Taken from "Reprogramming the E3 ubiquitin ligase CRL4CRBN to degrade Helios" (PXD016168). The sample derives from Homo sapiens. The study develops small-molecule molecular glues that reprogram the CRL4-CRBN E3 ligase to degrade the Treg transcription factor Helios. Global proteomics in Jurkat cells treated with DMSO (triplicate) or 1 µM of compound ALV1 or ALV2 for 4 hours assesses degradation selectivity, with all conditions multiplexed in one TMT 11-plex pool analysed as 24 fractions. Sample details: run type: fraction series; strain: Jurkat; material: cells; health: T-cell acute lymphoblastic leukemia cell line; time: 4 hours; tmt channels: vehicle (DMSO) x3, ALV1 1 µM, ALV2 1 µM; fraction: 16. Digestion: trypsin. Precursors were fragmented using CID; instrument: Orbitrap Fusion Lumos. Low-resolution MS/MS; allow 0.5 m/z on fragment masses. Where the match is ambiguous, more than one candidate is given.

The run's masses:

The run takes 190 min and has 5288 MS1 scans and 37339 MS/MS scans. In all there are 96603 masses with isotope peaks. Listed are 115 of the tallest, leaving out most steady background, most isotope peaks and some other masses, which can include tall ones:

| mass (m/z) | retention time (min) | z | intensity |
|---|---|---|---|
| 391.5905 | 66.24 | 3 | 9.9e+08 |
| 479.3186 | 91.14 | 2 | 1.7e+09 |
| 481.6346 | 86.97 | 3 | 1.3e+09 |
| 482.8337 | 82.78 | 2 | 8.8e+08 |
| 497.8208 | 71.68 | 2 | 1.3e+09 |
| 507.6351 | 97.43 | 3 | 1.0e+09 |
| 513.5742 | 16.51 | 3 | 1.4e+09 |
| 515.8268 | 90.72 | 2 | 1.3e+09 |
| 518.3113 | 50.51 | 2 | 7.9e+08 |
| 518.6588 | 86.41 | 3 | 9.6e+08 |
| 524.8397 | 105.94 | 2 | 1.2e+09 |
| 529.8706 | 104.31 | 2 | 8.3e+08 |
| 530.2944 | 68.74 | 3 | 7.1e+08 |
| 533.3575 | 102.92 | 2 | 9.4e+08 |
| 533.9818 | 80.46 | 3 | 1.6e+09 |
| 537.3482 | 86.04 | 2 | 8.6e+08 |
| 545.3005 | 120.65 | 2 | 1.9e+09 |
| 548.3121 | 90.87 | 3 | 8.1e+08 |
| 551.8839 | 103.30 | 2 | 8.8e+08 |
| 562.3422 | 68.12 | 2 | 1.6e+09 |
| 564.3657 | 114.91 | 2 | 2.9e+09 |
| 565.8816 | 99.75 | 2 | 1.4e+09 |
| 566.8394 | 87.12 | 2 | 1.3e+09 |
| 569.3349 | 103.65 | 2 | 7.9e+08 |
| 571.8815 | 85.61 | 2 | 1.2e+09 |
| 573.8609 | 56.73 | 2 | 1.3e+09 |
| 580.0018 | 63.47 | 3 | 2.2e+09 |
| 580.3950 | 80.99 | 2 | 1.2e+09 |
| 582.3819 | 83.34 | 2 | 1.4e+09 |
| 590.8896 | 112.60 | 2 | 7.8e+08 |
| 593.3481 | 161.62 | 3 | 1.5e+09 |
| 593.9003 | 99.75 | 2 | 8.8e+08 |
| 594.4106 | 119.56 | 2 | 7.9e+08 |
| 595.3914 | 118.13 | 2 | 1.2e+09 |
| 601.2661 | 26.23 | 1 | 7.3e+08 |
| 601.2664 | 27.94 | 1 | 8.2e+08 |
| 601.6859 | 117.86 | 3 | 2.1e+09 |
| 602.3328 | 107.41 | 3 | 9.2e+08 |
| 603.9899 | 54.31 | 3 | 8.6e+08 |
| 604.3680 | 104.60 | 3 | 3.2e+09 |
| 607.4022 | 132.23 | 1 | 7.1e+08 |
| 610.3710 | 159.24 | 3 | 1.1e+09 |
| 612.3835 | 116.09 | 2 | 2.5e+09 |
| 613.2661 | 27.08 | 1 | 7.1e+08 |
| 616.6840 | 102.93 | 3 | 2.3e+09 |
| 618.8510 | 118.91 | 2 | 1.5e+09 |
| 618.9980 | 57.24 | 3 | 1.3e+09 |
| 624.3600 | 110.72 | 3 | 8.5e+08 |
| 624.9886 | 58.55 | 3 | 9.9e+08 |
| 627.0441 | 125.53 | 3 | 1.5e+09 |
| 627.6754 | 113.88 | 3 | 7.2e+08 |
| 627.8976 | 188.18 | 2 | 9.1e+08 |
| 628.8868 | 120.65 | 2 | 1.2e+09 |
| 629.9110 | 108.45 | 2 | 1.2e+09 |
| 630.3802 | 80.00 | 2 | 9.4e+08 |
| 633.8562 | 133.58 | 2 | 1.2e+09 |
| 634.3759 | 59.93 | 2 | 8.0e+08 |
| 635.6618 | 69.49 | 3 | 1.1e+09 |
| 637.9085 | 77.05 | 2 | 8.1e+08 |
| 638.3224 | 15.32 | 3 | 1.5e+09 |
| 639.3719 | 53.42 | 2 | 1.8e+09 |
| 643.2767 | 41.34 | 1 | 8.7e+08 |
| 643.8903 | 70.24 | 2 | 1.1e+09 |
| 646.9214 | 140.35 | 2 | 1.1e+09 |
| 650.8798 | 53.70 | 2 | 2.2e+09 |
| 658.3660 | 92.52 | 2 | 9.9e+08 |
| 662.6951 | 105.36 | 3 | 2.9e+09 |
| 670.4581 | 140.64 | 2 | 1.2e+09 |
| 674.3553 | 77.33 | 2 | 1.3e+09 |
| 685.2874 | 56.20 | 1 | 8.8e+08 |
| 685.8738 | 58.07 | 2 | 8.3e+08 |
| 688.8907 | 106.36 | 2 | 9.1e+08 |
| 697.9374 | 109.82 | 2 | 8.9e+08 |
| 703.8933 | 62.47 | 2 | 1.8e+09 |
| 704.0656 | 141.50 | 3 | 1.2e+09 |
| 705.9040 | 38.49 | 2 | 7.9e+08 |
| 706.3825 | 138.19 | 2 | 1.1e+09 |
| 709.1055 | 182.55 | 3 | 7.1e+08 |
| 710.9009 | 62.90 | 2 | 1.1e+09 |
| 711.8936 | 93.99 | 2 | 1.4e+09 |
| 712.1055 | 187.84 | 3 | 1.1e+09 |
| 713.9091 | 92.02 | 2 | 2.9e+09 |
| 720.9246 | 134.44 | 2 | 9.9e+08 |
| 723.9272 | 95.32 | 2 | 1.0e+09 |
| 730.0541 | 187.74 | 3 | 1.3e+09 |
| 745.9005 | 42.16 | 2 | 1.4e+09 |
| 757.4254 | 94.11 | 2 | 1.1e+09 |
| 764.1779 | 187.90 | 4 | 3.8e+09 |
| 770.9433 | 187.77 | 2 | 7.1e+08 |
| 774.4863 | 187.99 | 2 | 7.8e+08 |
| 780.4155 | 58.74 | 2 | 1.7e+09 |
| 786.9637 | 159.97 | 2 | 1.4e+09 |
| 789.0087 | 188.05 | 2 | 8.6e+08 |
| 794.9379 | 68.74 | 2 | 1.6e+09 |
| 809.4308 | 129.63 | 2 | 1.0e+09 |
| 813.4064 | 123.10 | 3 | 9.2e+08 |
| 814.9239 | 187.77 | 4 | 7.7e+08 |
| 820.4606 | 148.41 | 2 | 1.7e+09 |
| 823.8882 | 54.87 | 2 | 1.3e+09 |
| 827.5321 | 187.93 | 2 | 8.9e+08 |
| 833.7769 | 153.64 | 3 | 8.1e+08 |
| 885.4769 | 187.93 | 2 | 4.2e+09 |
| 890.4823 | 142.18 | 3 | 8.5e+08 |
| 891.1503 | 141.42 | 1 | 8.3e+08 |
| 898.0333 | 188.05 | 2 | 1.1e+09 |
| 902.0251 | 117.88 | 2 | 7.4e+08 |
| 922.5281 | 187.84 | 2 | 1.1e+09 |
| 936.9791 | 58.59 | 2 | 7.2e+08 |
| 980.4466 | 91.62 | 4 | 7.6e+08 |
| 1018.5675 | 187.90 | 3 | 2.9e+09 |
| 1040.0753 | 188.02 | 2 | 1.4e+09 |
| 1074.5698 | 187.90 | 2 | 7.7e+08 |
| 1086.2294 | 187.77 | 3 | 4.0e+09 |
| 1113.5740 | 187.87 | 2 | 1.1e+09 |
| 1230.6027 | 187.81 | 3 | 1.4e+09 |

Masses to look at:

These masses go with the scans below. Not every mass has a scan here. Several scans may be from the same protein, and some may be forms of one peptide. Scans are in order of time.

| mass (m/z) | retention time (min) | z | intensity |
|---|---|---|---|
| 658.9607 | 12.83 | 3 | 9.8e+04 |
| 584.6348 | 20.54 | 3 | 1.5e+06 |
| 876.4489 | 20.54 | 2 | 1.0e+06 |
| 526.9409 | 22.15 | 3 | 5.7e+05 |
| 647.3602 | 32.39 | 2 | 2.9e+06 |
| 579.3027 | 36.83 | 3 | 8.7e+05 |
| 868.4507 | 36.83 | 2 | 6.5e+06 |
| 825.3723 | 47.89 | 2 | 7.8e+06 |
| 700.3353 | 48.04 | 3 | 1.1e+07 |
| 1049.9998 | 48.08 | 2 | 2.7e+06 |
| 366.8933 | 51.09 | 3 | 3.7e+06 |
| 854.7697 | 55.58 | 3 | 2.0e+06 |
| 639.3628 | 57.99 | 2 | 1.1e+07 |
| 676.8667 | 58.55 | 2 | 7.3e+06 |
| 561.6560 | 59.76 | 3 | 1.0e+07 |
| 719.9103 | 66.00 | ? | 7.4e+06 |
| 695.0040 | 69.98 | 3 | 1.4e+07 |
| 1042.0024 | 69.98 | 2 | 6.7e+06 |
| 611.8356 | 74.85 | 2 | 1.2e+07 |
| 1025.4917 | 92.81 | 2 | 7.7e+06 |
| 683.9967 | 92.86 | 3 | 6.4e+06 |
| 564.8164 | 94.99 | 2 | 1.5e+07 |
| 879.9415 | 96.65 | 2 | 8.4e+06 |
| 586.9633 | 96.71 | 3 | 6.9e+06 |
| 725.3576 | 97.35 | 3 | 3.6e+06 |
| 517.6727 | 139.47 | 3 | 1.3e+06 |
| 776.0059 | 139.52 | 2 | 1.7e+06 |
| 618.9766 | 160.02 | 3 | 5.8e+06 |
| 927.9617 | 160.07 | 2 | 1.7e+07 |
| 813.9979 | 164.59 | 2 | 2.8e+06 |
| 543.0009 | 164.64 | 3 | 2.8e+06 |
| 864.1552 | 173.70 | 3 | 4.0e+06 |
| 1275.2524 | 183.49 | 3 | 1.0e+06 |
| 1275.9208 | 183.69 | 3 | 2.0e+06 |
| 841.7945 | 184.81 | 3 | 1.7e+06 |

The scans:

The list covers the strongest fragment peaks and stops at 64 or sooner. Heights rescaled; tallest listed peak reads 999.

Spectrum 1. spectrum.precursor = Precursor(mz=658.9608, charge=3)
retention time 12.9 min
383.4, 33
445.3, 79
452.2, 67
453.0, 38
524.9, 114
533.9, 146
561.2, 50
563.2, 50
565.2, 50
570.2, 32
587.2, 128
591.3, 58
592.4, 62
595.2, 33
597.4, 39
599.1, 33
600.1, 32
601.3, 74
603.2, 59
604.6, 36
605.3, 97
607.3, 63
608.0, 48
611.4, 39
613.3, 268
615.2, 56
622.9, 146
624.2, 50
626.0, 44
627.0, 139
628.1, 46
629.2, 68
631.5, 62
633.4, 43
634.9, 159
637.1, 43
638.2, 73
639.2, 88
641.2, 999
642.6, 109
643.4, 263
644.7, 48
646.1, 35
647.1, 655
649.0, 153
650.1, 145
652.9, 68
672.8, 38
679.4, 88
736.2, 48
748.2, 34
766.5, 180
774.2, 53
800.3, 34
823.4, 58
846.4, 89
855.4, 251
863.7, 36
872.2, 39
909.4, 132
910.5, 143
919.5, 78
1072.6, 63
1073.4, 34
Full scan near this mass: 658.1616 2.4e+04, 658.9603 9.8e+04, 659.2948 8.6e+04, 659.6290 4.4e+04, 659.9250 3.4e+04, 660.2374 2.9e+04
Marked peaks: 592.4 y3 | 679.4 y4 | 766.5 y5 | 533.9 y7 2+ | 774.2 y11 2+ | 855.4 y12 2+ | 919.5 y13 2+ | 909.4 b7 | 1072.6 b8 | 605.3 b9 2+ | 649.0 b10 2+ | 524.9 y7-H2O 2+ | 910.5 y13-H2O 2+ | 613.3 b5-H2O | 1073.4 b8 13C
First choice: HQYSDYDYHSSSEK(+229.16)
Reliability: 99%
Lower-ranked matches: -
From: Tight junction protein 2 (TJP2, Q9UDY2)

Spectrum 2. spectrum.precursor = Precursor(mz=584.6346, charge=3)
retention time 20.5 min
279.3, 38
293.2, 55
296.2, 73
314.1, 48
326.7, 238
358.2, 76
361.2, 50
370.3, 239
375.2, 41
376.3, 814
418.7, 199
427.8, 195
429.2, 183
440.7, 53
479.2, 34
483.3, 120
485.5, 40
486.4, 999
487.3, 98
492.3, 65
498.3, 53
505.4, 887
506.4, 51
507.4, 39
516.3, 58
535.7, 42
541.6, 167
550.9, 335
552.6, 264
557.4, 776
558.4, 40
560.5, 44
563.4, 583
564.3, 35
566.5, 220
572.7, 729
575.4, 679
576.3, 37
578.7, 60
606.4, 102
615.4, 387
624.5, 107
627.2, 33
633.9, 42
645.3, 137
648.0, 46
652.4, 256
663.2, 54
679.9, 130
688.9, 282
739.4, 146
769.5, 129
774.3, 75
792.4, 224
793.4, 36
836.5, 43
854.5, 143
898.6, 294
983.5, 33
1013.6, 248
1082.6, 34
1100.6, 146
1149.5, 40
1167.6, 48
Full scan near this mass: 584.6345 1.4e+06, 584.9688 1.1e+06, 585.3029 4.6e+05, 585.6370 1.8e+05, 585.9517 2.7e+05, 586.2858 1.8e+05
Marked peaks: 376.3 y1 | 505.4 y2 | 652.4 y3 | 326.7 y3 2+ | 739.4 y4 | 370.3 y4 2+ | 854.5 y5 | 427.8 y5 2+ | 983.5 y6 | 492.3 y6 2+ | 535.7 y7 2+ | 1167.6 y8 | 633.9 y9 2+ | 358.2 b1 | 486.4 b2 | 769.5 b5 | 898.6 b6 | 1013.6 b7 | 1100.6 b8 | 550.9 b8 2+ | 624.5 b9 2+ | 836.5 y5-H2O | 418.7 y5-H2O 2+ | 483.3 y6-H2O 2+ | 1149.5 y8-H2O | 575.4 y8-H2O 2+ | 440.7 b6-H2O 2+ | 1082.6 b8-H2O | 615.4 b9-H2O 2+ | 679.9 b10-H2O 2+ | 557.4 a3 | 688.9 b10 2+ or y10-H2O 2+ | 506.4 y2 13C
First choice: (+229.16)-QQVPSEDSM(+15.99)EK(+229.16)
Reliability: 99%
Lower-ranked matches: -
From: Kinesin-like protein KIF20A (KIF20A, O95235)

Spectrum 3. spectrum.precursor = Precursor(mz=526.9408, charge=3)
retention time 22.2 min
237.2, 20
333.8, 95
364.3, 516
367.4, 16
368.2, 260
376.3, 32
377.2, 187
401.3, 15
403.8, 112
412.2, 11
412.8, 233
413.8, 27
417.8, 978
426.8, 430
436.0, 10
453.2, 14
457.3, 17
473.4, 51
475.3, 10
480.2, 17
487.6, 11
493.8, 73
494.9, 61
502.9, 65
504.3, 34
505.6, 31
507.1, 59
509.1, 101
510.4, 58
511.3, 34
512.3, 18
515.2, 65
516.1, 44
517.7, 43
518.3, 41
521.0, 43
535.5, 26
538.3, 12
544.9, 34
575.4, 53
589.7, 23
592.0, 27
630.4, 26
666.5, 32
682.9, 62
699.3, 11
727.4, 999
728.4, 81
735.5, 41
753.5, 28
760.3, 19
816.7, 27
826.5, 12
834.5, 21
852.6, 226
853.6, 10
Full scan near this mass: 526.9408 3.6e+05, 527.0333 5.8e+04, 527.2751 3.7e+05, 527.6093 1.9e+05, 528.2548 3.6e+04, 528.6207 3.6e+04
Marked peaks: 515.2 y4 | 630.4 y5 | 727.4 y6 | 364.3 y6 2+ | 826.5 y7 | 666.5 b4 | 333.8 b4 2+ | 753.5 b5 | 377.2 b5 2+ | 852.6 b6 | 426.8 b6 2+ | 735.5 b5-H2O | 368.2 b5-H2O 2+ | 834.5 b6-H2O | 417.8 b6-H2O 2+ | 728.4 y6 13C | 853.6 b6 13C
First choice: (+229.16)-HLGESVPDNPER
Reliability: 99%
Lower-ranked matches: -
From: Butyrophilin subfamily 2 member A1 (BTN2A1, Q7KYR7)

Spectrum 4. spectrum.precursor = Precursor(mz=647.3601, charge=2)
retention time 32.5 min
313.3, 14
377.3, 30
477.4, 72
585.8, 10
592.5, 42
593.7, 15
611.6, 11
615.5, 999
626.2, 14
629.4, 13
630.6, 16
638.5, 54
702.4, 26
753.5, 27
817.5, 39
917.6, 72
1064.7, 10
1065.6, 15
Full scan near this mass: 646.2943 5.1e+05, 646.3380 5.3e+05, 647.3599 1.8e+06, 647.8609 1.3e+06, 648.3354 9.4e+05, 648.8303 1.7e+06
Marked peaks: 477.4 y2 | 592.5 y3 | 917.6 y6 | 377.3 b1 | 702.4 b4 | 817.5 b5 | 638.5 precursor-H2O 2+
First choice: (+229.16)-M(+15.99)PLDDTK(+229.16)
Reliability: 99%
Lower-ranked matches: -
From: Exportin-6 (XPO6, Q96QU8)

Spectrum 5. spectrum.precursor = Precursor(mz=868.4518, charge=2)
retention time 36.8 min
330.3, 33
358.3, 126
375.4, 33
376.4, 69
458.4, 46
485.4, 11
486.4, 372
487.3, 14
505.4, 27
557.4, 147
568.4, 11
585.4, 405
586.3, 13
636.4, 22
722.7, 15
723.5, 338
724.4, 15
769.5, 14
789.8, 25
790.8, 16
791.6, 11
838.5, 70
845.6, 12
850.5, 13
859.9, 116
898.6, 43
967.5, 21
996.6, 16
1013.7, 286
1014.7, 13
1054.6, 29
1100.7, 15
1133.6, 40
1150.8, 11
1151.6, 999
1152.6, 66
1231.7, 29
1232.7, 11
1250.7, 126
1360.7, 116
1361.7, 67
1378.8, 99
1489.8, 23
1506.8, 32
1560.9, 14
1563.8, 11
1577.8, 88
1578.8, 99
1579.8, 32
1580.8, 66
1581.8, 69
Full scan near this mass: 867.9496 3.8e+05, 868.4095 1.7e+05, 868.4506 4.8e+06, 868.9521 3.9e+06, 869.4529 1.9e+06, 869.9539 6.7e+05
Compared with scan 2, the neutral mass is about 15.99 Da lighter. The peaks in common include that scan's b1, b2, b5, b6, b7, b8, y1 and y2. Shifted by that mass: scan 2's y3 to 636.4, y4 to 723.5, y5 to 838.5, y6 to 967.5, y8 to 1151.6.
Marked peaks: 376.4 y1 | 505.4 y2 | 636.4 y3 | 723.5 y4 | 838.5 y5 | 967.5 y6 | 1054.6 y7 | 1151.6 y8 | 1250.7 y9 | 1378.8 y10 | 358.3 b1 | 486.4 b2 | 585.4 b3 | 769.5 b5 | 898.6 b6 | 1013.7 b7 | 1100.7 b8 | 1231.7 b9 | 1360.7 b10 | 1133.6 y8-H2O | 568.4 b3-NH3 | 330.3 a1 | 458.4 a2 | 557.4 a3 | 859.9 precursor-H2O 2+ | 487.3 b2 13C | 586.3 b3 13C | 724.4 y4 13C | 1014.7 b7 13C | 1152.6 y8 13C
First choice: (+229.16)-QQVPSEDSMEK(+229.16)
Reliability: 99%
Lower-ranked matches: -
From: Kinesin-like protein KIF20A (KIF20A, O95235)

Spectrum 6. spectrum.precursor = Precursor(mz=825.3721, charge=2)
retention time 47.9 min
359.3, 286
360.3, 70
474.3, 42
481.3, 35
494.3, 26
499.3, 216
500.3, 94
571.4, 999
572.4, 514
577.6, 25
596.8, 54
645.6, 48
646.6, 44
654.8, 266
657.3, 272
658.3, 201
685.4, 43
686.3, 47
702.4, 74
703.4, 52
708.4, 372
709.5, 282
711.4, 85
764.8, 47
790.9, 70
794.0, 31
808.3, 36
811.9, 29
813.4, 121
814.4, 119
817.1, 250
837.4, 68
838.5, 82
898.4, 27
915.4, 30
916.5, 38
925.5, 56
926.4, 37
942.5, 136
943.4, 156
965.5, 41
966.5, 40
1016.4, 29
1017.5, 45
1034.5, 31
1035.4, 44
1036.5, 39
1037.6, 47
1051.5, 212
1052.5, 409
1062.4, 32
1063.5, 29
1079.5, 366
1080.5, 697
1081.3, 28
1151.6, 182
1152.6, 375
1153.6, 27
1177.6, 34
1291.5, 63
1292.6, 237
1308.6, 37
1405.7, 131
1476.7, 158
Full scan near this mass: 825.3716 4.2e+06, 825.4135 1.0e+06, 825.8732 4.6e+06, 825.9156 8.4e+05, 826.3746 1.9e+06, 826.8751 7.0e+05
Marked peaks: -
First choice: no peptide assigned

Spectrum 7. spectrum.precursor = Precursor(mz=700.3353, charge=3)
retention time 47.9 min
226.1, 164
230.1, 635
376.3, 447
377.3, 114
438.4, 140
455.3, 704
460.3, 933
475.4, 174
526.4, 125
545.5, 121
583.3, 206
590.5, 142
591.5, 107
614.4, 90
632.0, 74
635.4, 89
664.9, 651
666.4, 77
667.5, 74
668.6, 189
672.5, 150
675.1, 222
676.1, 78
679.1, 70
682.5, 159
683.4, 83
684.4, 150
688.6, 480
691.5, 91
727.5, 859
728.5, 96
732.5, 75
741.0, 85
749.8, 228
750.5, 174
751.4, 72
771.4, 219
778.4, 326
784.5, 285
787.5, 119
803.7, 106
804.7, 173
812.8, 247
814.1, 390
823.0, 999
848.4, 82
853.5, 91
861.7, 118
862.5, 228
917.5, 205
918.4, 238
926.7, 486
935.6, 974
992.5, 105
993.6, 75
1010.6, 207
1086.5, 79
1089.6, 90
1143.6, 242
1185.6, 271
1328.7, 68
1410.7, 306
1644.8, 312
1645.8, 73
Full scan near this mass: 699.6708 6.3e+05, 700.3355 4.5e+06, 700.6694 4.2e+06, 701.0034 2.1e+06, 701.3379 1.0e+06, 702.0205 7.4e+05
Marked peaks: 230.1 y2 | 455.3 y4 | 526.4 y5 | 583.3 y6 | 684.4 y7 | 771.4 y8 | 918.4 y9 | 1089.6 y11 | 460.3 b2 | 614.4 b4 | 727.5 b5 | 784.5 b6 | 1010.6 b8 | 1328.7 b11 | 664.9 b11 2+ | 787.5 b14 2+ | 1644.8 b15 | 823.0 b15 2+ | 935.6 b17 2+ | 666.4 y7-H2O | 992.5 b8-H2O | 749.8 b13-H2O 2+ | 778.4 b14-H2O 2+ | 814.1 b15-H2O 2+ | 862.5 b16-H2O 2+ | 926.7 b17-H2O 2+ | 728.5 b5 13C | 993.6 b8-H2O 13C | 1645.8 b15 13C
First choice: (+229.16)-TEPGIGPEGNM(+15.99)STGAPQPN
Reliability: 99%
Lower-ranked matches: -
From: AT-rich interactive domain-containing protein 1A (ARID1A, O14497)

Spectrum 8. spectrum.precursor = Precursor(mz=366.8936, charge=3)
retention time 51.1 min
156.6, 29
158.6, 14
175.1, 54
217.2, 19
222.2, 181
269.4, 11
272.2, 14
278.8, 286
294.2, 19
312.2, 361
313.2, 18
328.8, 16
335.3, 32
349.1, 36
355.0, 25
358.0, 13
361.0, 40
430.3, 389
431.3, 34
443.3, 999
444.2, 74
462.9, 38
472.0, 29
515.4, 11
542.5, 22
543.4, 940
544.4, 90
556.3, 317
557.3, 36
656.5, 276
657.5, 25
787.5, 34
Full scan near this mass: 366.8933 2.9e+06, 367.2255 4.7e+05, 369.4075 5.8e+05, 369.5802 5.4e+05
Marked peaks: 175.1 y1 | 312.2 y2 | 156.6 y2 2+ | 443.3 y3 | 222.2 y3 2+ | 556.3 y4 | 278.8 y4 2+ | 335.3 y5 2+ | 430.3 b2 | 543.4 b3 | 656.5 b4 | 787.5 b5 | 462.9 b6 2+ | 361.0 precursor-H2O 3+ | 431.3 b2 13C | 444.2 y3 13C | 544.4 b3 13C | 557.3 y4 13C | 657.5 b4 13C
First choice: (+229.16)-SLLIMHR
Reliability: 99%
Lower-ranked matches: -
From: Amidophosphoribosyltransferase (PPAT, Q06203)

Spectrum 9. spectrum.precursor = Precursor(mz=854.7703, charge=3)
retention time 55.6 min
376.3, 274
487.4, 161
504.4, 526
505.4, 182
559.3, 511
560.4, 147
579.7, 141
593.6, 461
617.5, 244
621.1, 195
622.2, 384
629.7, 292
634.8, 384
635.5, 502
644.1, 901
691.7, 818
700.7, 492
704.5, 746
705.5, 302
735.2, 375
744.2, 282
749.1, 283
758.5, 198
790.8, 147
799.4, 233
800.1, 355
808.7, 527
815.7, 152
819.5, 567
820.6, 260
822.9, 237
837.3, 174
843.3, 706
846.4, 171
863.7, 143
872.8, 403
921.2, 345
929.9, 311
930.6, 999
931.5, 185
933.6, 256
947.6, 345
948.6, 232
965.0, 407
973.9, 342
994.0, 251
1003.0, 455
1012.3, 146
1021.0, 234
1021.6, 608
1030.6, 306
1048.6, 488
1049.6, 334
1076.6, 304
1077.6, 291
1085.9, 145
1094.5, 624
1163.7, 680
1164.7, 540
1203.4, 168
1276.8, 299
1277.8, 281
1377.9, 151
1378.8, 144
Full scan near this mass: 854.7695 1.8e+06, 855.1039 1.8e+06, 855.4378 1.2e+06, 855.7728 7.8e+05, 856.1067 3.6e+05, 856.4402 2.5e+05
Marked peaks: 376.3 y1 | 504.4 y2 | 617.5 y3 | 704.5 y4 | 819.5 y5 | 947.6 y6 | 1076.6 y7 | 1163.7 y8 | 1276.8 y9 | 1377.9 y10 | 815.7 y12 2+ | 559.3 b3 | 933.6 b7 | 1048.6 b8 | 593.6 b9 2+ | 644.1 b10 2+ | 700.7 b11 2+ | 744.2 b12 2+ | 808.7 b13 2+ | 872.8 b14 2+ | 929.9 b15 2+ | 973.9 b16 2+ | 487.4 y2-NH3 | 749.1 y11-H2O 2+ | 799.4 b13-H2O 2+ | 505.4 y2 13C | 560.4 b3 13C | 705.5 y4 13C | 820.6 y5 13C | 948.6 y6 13C | 1049.6 b8 13C | 1164.7 y8 13C | 1277.8 y9 13C | 1378.8 y10 13C
First choice: (+229.16)-TLDSSAEDHTLSEQDSIQK(+229.16)
Reliability: 99%
Lower-ranked matches: -
From: Myoneurin (MYNN, Q9NPC7)

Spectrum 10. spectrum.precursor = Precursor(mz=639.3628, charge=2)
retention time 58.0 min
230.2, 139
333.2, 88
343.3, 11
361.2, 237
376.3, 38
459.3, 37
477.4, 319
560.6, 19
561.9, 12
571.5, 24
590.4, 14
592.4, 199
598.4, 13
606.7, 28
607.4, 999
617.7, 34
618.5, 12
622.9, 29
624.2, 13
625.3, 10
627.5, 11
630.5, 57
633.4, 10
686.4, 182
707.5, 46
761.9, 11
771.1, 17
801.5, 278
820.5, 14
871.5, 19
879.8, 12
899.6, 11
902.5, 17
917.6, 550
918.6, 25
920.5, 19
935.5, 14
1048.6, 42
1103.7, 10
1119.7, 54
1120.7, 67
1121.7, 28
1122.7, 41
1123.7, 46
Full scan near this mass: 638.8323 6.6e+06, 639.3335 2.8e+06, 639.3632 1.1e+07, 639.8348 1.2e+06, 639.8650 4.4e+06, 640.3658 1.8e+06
Relative to scan 4, the neutral mass is about 15.99 Da lighter. Recurring here: that scan's y2, y3 and y6. Shifted by that mass: that scan's b1 to 361.2, b4 to 686.4, b5 to 801.5.
Marked peaks: 376.3 y1 | 477.4 y2 | 592.4 y3 | 707.5 y4 | 917.6 y6 | 361.2 b1 | 571.5 b3 | 686.4 b4 | 801.5 b5 | 902.5 b6 | 333.2 a1 | 630.5 precursor-H2O 2+ | 918.6 y6 13C
First choice: (+229.16)-MPLDDTK(+229.16)
Reliability: 99%
Lower-ranked matches: -
From: Exportin-6 (XPO6, Q96QU8)

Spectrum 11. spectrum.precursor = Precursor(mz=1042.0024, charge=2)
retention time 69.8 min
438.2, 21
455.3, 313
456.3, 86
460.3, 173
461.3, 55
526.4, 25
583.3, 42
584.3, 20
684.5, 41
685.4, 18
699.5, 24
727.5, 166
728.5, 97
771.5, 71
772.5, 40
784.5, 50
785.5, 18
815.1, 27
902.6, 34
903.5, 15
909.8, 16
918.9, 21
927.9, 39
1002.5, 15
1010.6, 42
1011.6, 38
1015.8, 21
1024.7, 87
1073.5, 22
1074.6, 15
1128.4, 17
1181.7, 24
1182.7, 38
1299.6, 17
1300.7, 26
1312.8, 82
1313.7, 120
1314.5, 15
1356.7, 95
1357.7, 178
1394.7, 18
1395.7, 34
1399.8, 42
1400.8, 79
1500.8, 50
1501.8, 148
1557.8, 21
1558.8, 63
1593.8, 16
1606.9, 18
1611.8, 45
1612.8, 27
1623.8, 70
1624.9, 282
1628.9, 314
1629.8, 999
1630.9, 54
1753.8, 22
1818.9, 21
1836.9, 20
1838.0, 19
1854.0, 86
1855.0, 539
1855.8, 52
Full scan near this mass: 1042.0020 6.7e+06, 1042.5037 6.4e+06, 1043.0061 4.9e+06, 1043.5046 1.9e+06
Compared with scan 7, this peptide measures about 15.99 Da lighter. Shared peaks include scan 7's b5, b6, b8, y4, y5, y6, y7 and y8. Moved by the same mass: scan 7's b11 to 1312.8, b15 to 1628.9, y9 to 902.6, y11 to 1073.5.
Marked peaks: 455.3 y4 | 526.4 y5 | 583.3 y6 | 684.5 y7 | 771.5 y8 | 902.6 y9 | 1073.5 y11 | 1356.7 y14 | 1623.8 y17 | 460.3 b2 | 727.5 b5 | 784.5 b6 | 1010.6 b8 | 1181.7 b10 | 1312.8 b11 | 1399.8 b12 | 1500.8 b13 | 1557.8 b14 | 1628.9 b15 | 1854.0 b17 | 438.2 y4-NH3 | 1611.8 b15-NH3 | 1836.9 b17-NH3 | 699.5 a5 | 456.3 y4 13C | 461.3 b2 13C | 584.3 y6 13C | 685.4 y7 13C | 728.5 b5 13C | 772.5 y8 13C | 785.5 b6 13C | 903.5 y9 13C | 1074.6 y11 13C | 1612.8 b15-NH3 13C | 1838.0 b17-NH3 13C
First choice: (+229.16)-TEPGIGPEGNMSTGAPQPN
Reliability: 99%
Lower-ranked matches: -
From: AT-rich interactive domain-containing protein 1A (ARID1A, O14497)

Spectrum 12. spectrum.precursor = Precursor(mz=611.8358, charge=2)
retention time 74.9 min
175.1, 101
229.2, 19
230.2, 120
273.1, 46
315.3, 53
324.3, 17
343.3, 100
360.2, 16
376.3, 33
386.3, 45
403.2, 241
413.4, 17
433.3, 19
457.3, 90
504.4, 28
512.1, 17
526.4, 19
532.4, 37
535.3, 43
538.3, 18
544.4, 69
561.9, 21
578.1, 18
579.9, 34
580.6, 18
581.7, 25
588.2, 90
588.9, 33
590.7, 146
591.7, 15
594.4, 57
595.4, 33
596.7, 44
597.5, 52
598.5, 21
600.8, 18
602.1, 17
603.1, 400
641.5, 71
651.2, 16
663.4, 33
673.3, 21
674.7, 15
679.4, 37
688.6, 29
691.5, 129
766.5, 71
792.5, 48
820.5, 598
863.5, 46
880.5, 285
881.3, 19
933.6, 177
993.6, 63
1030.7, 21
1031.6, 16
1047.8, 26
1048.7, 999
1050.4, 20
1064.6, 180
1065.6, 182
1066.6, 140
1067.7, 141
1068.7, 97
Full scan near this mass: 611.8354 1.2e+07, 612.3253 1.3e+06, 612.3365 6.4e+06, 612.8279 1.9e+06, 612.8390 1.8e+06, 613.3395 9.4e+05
Marked peaks: 175.1 y1 | 403.2 y3 | 532.4 y4 | 679.4 y5 | 766.5 y6 | 880.5 y7 | 343.3 b1 | 457.3 b2 | 544.4 b3 | 691.5 b4 | 820.5 b5 | 933.6 b6 | 1048.7 b7 | 273.1 y2-NH3 | 386.3 y3-NH3 | 863.5 y7-NH3 | 526.4 b3-H2O | 1030.7 b7-H2O | 315.3 a1 | 663.4 a4 | 792.5 a5 | 603.1 precursor-H2O 2+ | 881.3 y7 13C
First choice: (+229.16)-INSFELDR
Reliability: 99%
Lower-ranked matches: -
From: UDP-N-acetylglucosamine transferase subunit ALG14 (ALG14, Q96F25)

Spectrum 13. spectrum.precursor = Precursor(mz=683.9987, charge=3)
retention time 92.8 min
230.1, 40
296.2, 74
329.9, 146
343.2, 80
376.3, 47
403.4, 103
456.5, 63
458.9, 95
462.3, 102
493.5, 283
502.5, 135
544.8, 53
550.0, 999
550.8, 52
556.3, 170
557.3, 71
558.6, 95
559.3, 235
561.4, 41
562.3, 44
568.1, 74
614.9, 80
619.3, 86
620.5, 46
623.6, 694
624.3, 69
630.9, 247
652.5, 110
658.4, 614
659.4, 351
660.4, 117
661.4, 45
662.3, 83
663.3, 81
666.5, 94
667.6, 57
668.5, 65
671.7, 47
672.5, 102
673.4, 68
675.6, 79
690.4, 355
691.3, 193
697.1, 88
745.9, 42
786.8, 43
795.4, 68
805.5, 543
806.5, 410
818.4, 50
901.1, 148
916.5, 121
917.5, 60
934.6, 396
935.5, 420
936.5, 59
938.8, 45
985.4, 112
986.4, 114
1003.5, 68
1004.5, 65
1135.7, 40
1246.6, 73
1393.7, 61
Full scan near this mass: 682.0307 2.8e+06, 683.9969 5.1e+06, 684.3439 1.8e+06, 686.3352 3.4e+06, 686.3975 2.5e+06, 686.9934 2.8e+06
Marked peaks: 462.3 y4 | 561.4 y5 | 658.4 y6 | 329.9 y6 2+ | 805.5 y7 | 403.4 y7 2+ | 934.6 y8 | 568.1 y10 2+ | 619.3 b3 | 690.4 b4 | 916.5 b6 | 1003.5 b7 | 502.5 b7 2+ | 623.6 b9 2+ | 697.1 b10 2+ | 985.4 b7-H2O | 986.4 b7-NH3 | 550.0 b8-H2O 2+ | 662.3 a4 | 458.9 y8-H2O 2+ or b6 2+ | 620.5 b3 13C | 691.3 b4 13C
First choice: (+229.16)-DNC(+57.02)APESIEFPVSEAR
Reliability: 99%
Lower-ranked matches: -
From: Integrin beta-3 (ITGB3, P05106)

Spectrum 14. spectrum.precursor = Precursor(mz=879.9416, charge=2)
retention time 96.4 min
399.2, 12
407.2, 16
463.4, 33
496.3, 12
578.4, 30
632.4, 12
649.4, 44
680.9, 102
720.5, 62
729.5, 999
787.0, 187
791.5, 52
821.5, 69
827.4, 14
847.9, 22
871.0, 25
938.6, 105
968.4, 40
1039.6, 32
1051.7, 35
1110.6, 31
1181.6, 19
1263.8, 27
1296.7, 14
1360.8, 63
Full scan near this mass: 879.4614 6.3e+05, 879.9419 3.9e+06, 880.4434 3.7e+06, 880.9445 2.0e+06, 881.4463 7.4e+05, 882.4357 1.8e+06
Marked peaks: 463.4 y2 | 578.4 y3 | 649.4 y4 | 720.5 y5 | 791.5 y6 | 938.6 y7 | 1051.7 y8 | 1263.8 y10 | 1360.8 y11 | 680.9 y11 2+ | 729.5 y12 2+ | 787.0 y13 2+ | 399.2 b4 | 496.3 b5 | 821.5 b8 | 968.4 b9 | 1039.6 b10 | 1110.6 b11 | 1181.6 b12 | 1296.7 b13 | 632.4 y4-NH3 | 871.0 precursor-H2O 2+
First choice: GEDPPPDIFAAADSK(+229.16)
Reliability: 99%
Lower-ranked matches: -
From: AT-rich interactive domain-containing protein 1A (ARID1A, O14497)

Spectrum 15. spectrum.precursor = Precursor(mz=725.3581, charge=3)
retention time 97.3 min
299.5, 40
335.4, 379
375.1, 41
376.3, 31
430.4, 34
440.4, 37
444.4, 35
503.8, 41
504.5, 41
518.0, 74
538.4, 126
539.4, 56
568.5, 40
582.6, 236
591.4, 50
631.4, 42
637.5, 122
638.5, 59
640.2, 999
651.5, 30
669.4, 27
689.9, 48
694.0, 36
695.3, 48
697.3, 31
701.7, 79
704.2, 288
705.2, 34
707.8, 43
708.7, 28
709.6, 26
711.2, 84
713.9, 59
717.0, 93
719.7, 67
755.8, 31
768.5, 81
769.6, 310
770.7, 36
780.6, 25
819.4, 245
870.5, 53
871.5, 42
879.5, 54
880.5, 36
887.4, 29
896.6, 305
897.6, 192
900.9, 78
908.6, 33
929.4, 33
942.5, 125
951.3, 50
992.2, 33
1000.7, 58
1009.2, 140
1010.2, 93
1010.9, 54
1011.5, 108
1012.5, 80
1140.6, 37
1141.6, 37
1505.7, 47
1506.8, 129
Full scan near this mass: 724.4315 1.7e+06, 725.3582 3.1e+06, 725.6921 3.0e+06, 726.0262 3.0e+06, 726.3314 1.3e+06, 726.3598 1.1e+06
Marked peaks: 538.4 y4 | 637.5 y5 | 768.5 y6 | 896.6 y7 | 1011.5 y8 | 1140.6 y9 | 1505.7 y12 | 669.4 b4 | 335.4 b4 2+ | 887.4 b6 | 444.4 b6 2+ | 518.0 b7 2+ | 582.6 b8 2+ | 640.2 b9 2+ | 704.2 b10 2+ | 769.6 b11 2+ | 819.4 b12 2+ | 1000.7 b15 2+ | 879.5 y7-NH3 | 440.4 b2-NH3 | 651.5 b4-H2O | 870.5 b6-NH3 | 539.4 y4 13C | 638.5 y5 13C | 880.5 y7-NH3 13C | 897.6 y7 13C | 1012.5 y8 13C
First choice: (+229.16)-ARPDSMFEDQMVYTVR
Reliability: 99%
Lower-ranked matches: -
From: Amidophosphoribosyltransferase (PPAT, Q06203)

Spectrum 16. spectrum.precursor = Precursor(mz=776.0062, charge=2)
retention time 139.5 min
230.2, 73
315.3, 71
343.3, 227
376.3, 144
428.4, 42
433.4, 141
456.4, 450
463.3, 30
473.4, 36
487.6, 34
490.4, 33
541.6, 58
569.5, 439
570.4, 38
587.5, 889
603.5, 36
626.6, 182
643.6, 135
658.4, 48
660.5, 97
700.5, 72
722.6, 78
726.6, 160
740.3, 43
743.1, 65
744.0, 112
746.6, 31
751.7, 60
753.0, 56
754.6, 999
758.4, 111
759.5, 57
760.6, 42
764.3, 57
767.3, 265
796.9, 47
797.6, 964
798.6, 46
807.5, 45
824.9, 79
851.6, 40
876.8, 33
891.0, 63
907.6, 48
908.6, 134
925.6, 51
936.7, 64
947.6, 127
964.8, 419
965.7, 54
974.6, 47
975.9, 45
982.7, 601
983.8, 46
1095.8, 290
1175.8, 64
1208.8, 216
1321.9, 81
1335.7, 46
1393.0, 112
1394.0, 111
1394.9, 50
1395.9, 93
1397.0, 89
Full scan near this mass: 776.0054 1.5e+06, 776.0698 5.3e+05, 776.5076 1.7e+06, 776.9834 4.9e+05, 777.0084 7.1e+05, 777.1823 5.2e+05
Marked peaks: 376.3 y1 | 490.4 y2 | 587.5 y3 | 700.5 y4 | 797.6 y5 | 925.6 y6 | 463.3 y6 2+ | 982.7 y7 | 1095.8 y8 | 1208.8 y9 | 343.3 b1 | 456.4 b2 | 569.5 b3 | 626.6 b4 | 754.6 b5 | 851.6 b6 | 964.8 b7 | 1175.8 b9 | 473.4 y2-NH3 | 907.6 y6-H2O | 908.6 y6-NH3 | 315.3 a1 | 428.4 a2 | 541.6 a3 | 726.6 a5 | 936.7 a7 | 767.3 precursor-H2O 2+ | 798.6 y5 13C | 983.8 y7 13C
First choice: (+229.16)-LLIGQPLPNK(+229.16)
Reliability: 99%
Lower-ranked matches: -
From: Serine/threonine-protein kinase PLK4 (PLK4, O00444)

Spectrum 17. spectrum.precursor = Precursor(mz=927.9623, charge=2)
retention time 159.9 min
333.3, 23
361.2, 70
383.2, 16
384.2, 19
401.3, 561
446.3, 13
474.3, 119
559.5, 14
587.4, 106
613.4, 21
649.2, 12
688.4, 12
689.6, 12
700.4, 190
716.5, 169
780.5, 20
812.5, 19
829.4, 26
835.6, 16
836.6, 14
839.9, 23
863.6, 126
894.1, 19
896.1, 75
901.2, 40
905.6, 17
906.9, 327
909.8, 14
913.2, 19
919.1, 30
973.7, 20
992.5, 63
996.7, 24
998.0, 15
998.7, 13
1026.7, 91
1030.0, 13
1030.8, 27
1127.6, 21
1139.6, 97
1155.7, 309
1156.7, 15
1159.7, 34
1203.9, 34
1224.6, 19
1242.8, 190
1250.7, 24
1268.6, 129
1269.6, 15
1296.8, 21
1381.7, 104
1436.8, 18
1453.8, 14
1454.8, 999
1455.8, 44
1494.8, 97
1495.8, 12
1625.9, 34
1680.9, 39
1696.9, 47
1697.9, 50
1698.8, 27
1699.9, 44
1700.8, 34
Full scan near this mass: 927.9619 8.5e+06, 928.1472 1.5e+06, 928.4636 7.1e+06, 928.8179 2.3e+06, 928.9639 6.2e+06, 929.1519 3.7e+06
Marked peaks: 401.3 y3 | 613.4 y5 | 700.4 y6 | 829.4 y7 | 992.5 y8 | 1139.6 y9 | 1268.6 y10 | 1381.7 y11 | 1494.8 y12 | 361.2 b1 | 474.3 b2 | 587.4 b3 | 716.5 b4 | 863.6 b5 | 1026.7 b6 | 1155.7 b7 | 1242.8 b8 | 1454.8 b10 | 1680.9 b12 | 1250.7 y10-H2O | 1436.8 b10-H2O | 333.3 a1 | 559.5 a3 | 1127.6 a7 | 919.1 precursor-H2O 2+ | 1156.7 b7 13C | 1269.6 y10 13C | 1455.8 b10 13C | 1495.8 y12 13C
First choice: (+229.16)-MLIEFYESPDPER
Reliability: 99%
Lower-ranked matches: -
From: 1-acyl-sn-glycerol-3-phosphate acyltransferase epsilon (AGPAT5, Q9NUQ2)

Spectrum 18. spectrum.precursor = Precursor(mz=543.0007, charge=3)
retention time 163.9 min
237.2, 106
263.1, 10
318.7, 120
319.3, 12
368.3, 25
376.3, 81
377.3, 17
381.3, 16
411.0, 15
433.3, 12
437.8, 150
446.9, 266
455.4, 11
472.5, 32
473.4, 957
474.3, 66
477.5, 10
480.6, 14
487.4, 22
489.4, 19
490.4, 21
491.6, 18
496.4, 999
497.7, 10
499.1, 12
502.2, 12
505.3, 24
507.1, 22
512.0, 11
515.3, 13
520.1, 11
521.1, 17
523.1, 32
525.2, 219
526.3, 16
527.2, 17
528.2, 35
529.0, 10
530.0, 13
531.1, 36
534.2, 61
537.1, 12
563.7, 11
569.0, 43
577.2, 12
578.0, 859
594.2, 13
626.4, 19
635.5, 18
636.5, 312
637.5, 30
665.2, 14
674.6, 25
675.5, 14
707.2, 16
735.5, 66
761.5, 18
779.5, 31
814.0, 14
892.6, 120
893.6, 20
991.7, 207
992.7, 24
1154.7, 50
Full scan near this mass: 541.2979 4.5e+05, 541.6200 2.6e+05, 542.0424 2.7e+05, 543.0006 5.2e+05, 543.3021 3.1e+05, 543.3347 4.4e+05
Marked peaks: 376.3 y1 | 473.4 y2 | 237.2 y2 2+ | 636.5 y3 | 318.7 y3 2+ | 735.5 y4 | 368.3 y4 2+ | 490.4 b2 | 779.5 b5 | 892.6 b6 | 446.9 b6 2+ | 991.7 b7 | 496.4 b7 2+ | 1154.7 b8 | 578.0 b8 2+ | 472.5 b2-H2O | 437.8 b6-H2O 2+ | 487.4 b7-H2O 2+ | 569.0 b8-H2O 2+ | 474.3 y2 13C | 637.5 y3 13C | 893.6 b6 13C | 992.7 b7 13C
First choice: (+229.16)-FLSTTIVYPK(+229.16)
Reliability: 99%
Lower-ranked matches: -
From: Refilin-B (RFLNB, Q8N5W9)

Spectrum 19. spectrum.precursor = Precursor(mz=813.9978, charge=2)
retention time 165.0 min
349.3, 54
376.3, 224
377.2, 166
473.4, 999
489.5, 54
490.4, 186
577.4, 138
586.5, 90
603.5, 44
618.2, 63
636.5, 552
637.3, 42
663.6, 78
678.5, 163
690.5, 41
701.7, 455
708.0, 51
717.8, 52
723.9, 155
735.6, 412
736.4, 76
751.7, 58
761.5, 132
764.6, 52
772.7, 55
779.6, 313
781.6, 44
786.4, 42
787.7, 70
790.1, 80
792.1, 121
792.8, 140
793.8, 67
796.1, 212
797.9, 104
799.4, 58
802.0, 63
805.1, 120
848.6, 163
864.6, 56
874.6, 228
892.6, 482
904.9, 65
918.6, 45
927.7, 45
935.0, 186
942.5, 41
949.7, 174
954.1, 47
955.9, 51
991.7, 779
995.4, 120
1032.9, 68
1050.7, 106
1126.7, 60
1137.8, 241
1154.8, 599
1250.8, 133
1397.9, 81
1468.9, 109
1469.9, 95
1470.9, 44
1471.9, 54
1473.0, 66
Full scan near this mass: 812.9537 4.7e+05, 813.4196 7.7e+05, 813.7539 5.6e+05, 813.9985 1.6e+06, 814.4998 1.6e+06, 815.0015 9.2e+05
Same neutral mass as scan 18, in a different charge state. Recurring here: that scan's b5, b6, b7, b8, y1, y2, y3 and y4.
Marked peaks: 376.3 y1 | 473.4 y2 | 636.5 y3 | 735.6 y4 | 848.6 y5 | 949.7 y6 | 1050.7 y7 | 1137.8 y8 | 1250.8 y9 | 490.4 b2 | 577.4 b3 | 678.5 b4 | 779.6 b5 | 892.6 b6 | 991.7 b7 | 1154.8 b8 | 761.5 b5-H2O | 874.6 b6-H2O | 349.3 a1 | 864.6 a6 | 1126.7 a8 | 805.1 precursor-H2O 2+ | 637.3 y3 13C | 736.4 y4 13C
First choice: (+229.16)-FLSTTIVYPK(+229.16)
Reliability: 99%
Lower-ranked matches: -
From: Refilin-B (RFLNB, Q8N5W9)

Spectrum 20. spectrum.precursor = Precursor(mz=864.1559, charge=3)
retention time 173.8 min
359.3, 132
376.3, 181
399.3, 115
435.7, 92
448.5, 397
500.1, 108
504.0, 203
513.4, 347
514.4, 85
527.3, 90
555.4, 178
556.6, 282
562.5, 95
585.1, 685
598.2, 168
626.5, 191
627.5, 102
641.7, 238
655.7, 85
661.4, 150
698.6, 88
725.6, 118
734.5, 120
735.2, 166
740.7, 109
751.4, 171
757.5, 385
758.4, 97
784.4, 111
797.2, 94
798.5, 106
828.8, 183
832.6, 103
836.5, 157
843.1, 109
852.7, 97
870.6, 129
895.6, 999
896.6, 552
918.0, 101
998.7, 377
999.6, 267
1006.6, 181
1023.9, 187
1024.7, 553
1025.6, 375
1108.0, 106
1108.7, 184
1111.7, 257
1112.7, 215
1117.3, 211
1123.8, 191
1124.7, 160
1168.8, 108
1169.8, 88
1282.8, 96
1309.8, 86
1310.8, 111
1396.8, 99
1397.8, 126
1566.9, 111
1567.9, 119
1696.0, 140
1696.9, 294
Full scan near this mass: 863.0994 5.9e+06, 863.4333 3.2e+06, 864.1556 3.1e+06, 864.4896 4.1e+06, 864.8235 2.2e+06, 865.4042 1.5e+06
Marked peaks: 376.3 y1 | 513.4 y2 | 626.5 y3 | 798.5 y5 | 895.6 y6 | 448.5 y6 2+ | 1024.7 y7 | 1123.8 y8 | 562.5 y8 2+ | 598.2 y9 2+ | 1309.8 y10 | 655.7 y10 2+ | 740.7 y12 2+ | 797.2 y13 2+ | 918.0 y15 2+ | 359.3 b1 | 555.4 b3 | 757.5 b5 | 870.6 b6 | 998.7 b7 | 1111.7 b8 | 556.6 b8 2+ | 1168.8 b9 | 585.1 b9 2+ | 641.7 b10 2+ | 1396.8 b11 | 734.5 b12 2+ | 1566.9 b13 | 1696.0 b14 | 1006.6 y7-H2O | 725.6 b12-H2O 2+ | 527.3 a3 | 514.4 y2 13C | 627.5 y3 13C | 758.4 b5 13C | 896.6 y6 13C | 999.6 b7 13C | 1025.6 y7 13C | 1112.7 b8 13C | 1124.7 y8 13C | 1169.8 b9 13C | 1567.9 b13 13C
First choice: (+229.16)-EPVSDLQLGLDAVEPTALHK(+229.16)
Reliability: 99%
Lower-ranked matches: -
From: Inactive histone-lysine N-methyltransferase 2E (KMT2E, Q8IZD2)

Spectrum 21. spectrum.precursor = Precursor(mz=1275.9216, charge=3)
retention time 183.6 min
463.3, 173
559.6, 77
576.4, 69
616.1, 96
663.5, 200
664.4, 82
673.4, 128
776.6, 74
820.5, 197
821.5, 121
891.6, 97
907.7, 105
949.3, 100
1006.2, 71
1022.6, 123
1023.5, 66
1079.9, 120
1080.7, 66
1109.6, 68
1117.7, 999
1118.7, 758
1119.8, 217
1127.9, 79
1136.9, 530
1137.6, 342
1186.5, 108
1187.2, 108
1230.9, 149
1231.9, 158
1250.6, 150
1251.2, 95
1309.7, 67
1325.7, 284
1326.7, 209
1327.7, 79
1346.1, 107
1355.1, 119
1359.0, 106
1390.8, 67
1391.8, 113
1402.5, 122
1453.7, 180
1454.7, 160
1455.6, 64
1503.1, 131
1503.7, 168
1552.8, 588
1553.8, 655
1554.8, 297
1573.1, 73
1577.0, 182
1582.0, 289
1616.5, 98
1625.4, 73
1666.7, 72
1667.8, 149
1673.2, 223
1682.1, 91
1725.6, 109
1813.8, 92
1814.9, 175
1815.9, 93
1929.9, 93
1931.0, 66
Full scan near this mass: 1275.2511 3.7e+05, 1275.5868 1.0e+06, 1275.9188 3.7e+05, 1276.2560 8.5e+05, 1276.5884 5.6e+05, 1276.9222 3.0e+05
Marked peaks: 463.3 y2 | 576.4 y3 | 663.5 y4 | 776.6 y5 | 891.6 y6 | 1117.7 y8 | 559.6 y8 2+ | 1230.9 y9 | 616.1 y9 2+ | 1390.8 y10 | 1006.2 y16 2+ | 1079.9 y17 2+ | 1136.9 y18 2+ | 1186.5 y19 2+ | 1250.6 y20 2+ | 1503.1 y25 2+ | 673.4 b4 | 820.5 b5 | 1022.6 b7 | 1109.6 b8 | 1325.7 b10 | 1453.7 b11 | 1552.8 b12 | 1666.7 b13 | 1813.8 b14 | 907.7 b6 or b14 2+ | 664.4 y4 13C | 821.5 b5 13C | 1023.5 b7 13C | 1118.7 y8 13C | 1326.7 b10 13C | 1454.7 b11 13C | 1553.8 b12 13C
First choice: (+229.16)-DDNVFSDSSEQVNFDSEDSSC(+57.02)LPEDLSLSK(+229.16) with an M+2 precursor
Reliability: 70%
Lower-ranked matches: (+229.16)-DDNVFSDSSEQVN(+0.98)FDSEDSSC(+57.02)LPEDLSLSK(+229.16) with an M+1 precursor (30%)
From: Zinc finger and BTB domain-containing protein 21 (ZBTB21, Q9ULJ3)

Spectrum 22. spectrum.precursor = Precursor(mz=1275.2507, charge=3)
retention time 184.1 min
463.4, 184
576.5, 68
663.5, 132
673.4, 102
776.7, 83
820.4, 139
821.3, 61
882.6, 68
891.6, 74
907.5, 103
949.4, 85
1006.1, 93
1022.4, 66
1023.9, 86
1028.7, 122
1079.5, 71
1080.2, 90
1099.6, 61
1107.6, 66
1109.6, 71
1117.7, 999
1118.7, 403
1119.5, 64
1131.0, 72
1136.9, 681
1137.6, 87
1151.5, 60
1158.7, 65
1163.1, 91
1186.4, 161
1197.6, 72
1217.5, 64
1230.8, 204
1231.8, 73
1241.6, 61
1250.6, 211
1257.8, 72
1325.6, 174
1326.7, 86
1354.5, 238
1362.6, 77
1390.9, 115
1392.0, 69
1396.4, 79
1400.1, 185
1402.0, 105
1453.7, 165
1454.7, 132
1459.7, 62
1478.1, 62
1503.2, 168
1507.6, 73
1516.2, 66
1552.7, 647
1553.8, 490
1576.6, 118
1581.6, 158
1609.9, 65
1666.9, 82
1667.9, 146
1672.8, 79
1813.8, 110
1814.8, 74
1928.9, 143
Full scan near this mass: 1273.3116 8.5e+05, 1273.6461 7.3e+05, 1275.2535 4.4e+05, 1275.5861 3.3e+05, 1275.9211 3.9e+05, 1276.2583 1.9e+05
Marked peaks: 463.4 y2 | 576.5 y3 | 663.5 y4 | 776.7 y5 | 891.6 y6 | 1117.7 y8 | 1230.8 y9 | 1390.9 y10 | 1006.1 y16 2+ | 1079.5 y17 2+ | 1136.9 y18 2+ | 1186.4 y19 2+ | 1250.6 y20 2+ | 1402.0 y23 2+ | 1503.2 y25 2+ | 1576.6 y26 2+ | 673.4 b4 | 820.4 b5 | 907.5 b6 | 1022.4 b7 | 1109.6 b8 | 1325.6 b10 | 1453.7 b11 | 1552.7 b12 | 1666.9 b13 | 1813.8 b14 | 1928.9 b15 | 1131.0 b18 2+ | 1217.5 b20 2+ | 1354.5 b22 2+ | 1581.6 b26 2+ | 1099.6 y8-H2O | 821.3 b5 13C | 1118.7 y8 13C | 1231.8 y9 13C | 1326.7 b10 13C | 1392.0 y10 13C | 1454.7 b11 13C | 1553.8 b12 13C | 1814.8 b14 13C
First choice: (+229.16)-DDNVFSDSSEQVNFDSEDSSC(+57.02)LPEDLSLSK(+229.16)
Reliability: 99%
Lower-ranked matches: -
From: Zinc finger and BTB domain-containing protein 21 (ZBTB21, Q9ULJ3)

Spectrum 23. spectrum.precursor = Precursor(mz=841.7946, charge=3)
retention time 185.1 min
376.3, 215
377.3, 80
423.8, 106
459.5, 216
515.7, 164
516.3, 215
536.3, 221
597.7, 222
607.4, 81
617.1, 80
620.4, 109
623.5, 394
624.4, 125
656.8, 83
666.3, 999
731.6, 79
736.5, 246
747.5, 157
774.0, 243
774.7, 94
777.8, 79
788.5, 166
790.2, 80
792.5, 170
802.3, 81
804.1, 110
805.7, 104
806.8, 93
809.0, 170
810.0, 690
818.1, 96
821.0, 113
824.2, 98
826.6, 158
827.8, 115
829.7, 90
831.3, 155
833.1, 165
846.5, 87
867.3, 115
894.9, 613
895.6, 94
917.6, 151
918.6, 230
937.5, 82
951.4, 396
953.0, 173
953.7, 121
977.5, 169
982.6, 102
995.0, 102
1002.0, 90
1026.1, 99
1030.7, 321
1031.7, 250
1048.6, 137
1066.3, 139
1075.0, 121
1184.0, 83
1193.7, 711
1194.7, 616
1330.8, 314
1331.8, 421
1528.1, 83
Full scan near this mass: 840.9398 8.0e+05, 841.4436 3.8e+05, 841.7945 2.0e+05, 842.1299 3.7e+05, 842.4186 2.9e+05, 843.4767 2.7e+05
Marked peaks: 376.3 y1 | 536.3 y2 | 623.5 y3 | 736.5 y4 | 977.5 y6 | 1048.6 y7 | 1330.8 y10 | 666.3 y10 2+ | 747.5 y11 2+ | 804.1 y12 2+ | 1066.3 y18 2+ | 846.5 b6 | 917.6 b7 | 459.5 b7 2+ | 1030.7 b8 | 1193.7 b9 | 597.7 b9 2+ | 774.0 b13 2+ | 894.9 b15 2+ | 951.4 b16 2+ | 624.4 y3 13C | 1194.7 b9 13C
First choice: (+229.16)-YDAPGIALYPGQAQLLSC(+57.02)K(+229.16)
Reliability: 99%
Lower-ranked matches: -
From: Proton-activated chloride channel (PACC1, Q9H813)

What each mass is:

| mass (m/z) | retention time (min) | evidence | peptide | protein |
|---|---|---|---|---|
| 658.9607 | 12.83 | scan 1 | HQYSDYDYHSSSEK(+229.16) | TJP2 |
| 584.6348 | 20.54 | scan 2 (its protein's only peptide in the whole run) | (+229.16)-QQVPSEDSM(+15.99)EK(+229.16) | KIF20A (rests on one peptide) |
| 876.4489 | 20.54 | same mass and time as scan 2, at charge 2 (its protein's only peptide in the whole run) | (+229.16)-QQVPSEDSM(+15.99)EK(+229.16) | KIF20A (rests on one peptide) |
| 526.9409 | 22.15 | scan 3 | (+229.16)-HLGESVPDNPER | BTN2A1 |
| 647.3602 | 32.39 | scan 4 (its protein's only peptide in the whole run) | (+229.16)-M(+15.99)PLDDTK(+229.16) | XPO6 (rests on one peptide) |
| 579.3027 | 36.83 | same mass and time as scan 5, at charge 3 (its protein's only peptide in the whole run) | (+229.16)-QQVPSEDSMEK(+229.16) | KIF20A (rests on one peptide) |
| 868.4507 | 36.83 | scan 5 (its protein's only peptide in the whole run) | (+229.16)-QQVPSEDSMEK(+229.16) | KIF20A (rests on one peptide) |
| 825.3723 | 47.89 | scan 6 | no label | - |
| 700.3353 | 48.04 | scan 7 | (+229.16)-TEPGIGPEGNM(+15.99)STGAPQPN | ARID1A |
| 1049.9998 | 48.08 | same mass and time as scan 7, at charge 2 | (+229.16)-TEPGIGPEGNM(+15.99)STGAPQPN | ARID1A |
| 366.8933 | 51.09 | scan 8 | (+229.16)-SLLIMHR | PPAT |
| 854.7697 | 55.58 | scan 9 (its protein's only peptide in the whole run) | (+229.16)-TLDSSAEDHTLSEQDSIQK(+229.16) | MYNN (rests on one peptide) |
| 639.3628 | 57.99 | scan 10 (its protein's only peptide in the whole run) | (+229.16)-MPLDDTK(+229.16) | XPO6 (rests on one peptide) |
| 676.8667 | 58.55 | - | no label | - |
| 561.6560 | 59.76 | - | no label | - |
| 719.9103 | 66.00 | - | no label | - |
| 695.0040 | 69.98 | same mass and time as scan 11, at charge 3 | (+229.16)-TEPGIGPEGNMSTGAPQPN | ARID1A |
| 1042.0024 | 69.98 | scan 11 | (+229.16)-TEPGIGPEGNMSTGAPQPN | ARID1A |
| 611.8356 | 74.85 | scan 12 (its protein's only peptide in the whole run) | (+229.16)-INSFELDR | ALG14 (rests on one peptide) |
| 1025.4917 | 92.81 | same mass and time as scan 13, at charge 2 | (+229.16)-DNC(+57.02)APESIEFPVSEAR | ITGB3 |
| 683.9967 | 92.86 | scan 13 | (+229.16)-DNC(+57.02)APESIEFPVSEAR | ITGB3 |
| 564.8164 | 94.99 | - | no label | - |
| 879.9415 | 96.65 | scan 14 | GEDPPPDIFAAADSK(+229.16) | ARID1A |
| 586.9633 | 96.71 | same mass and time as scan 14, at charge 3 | GEDPPPDIFAAADSK(+229.16) | ARID1A |
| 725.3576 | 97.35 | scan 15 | (+229.16)-ARPDSMFEDQMVYTVR | PPAT |
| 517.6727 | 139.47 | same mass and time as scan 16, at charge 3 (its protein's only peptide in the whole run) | (+229.16)-LLIGQPLPNK(+229.16) | PLK4 (rests on one peptide) |
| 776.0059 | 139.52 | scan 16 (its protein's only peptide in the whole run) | (+229.16)-LLIGQPLPNK(+229.16) | PLK4 (rests on one peptide) |
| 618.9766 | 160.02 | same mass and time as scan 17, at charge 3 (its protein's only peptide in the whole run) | (+229.16)-MLIEFYESPDPER | AGPAT5 (rests on one peptide) |
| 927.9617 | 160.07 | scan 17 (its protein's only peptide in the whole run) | (+229.16)-MLIEFYESPDPER | AGPAT5 (rests on one peptide) |
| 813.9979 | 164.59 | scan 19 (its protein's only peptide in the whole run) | (+229.16)-FLSTTIVYPK(+229.16) | RFLNB (rests on one peptide) |
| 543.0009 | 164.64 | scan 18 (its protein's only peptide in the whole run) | (+229.16)-FLSTTIVYPK(+229.16) | RFLNB (rests on one peptide) |
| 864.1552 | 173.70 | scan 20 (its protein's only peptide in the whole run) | (+229.16)-EPVSDLQLGLDAVEPTALHK(+229.16) | KMT2E (rests on one peptide) |
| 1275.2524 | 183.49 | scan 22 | (+229.16)-DDNVFSDSSEQVNFDSEDSSC(+57.02)LPEDLSLSK(+229.16) | ZBTB21 |
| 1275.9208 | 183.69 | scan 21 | (+229.16)-DDNVFSDSSEQVNFDSEDSSC(+57.02)LPEDLSLSK(+229.16) with an M+2 precursor (uncertain) | ZBTB21 |
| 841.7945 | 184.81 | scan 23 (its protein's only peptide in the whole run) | (+229.16)-YDAPGIALYPGQAQLLSC(+57.02)K(+229.16) | PACC1 (rests on one peptide) |

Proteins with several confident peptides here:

- Scans 7, 11 and 14: 2 peptides of AT-rich interactive domain-containing protein 1A (ARID1A, O14497). These scans cover residues 1110-1124 and 1290-1308 of its 2285 residues.
- Scans 8 and 15: 2 peptides of Amidophosphoribosyltransferase (PPAT, Q06203). These scans cover residues 185-191 and 288-303 of its 517 residues.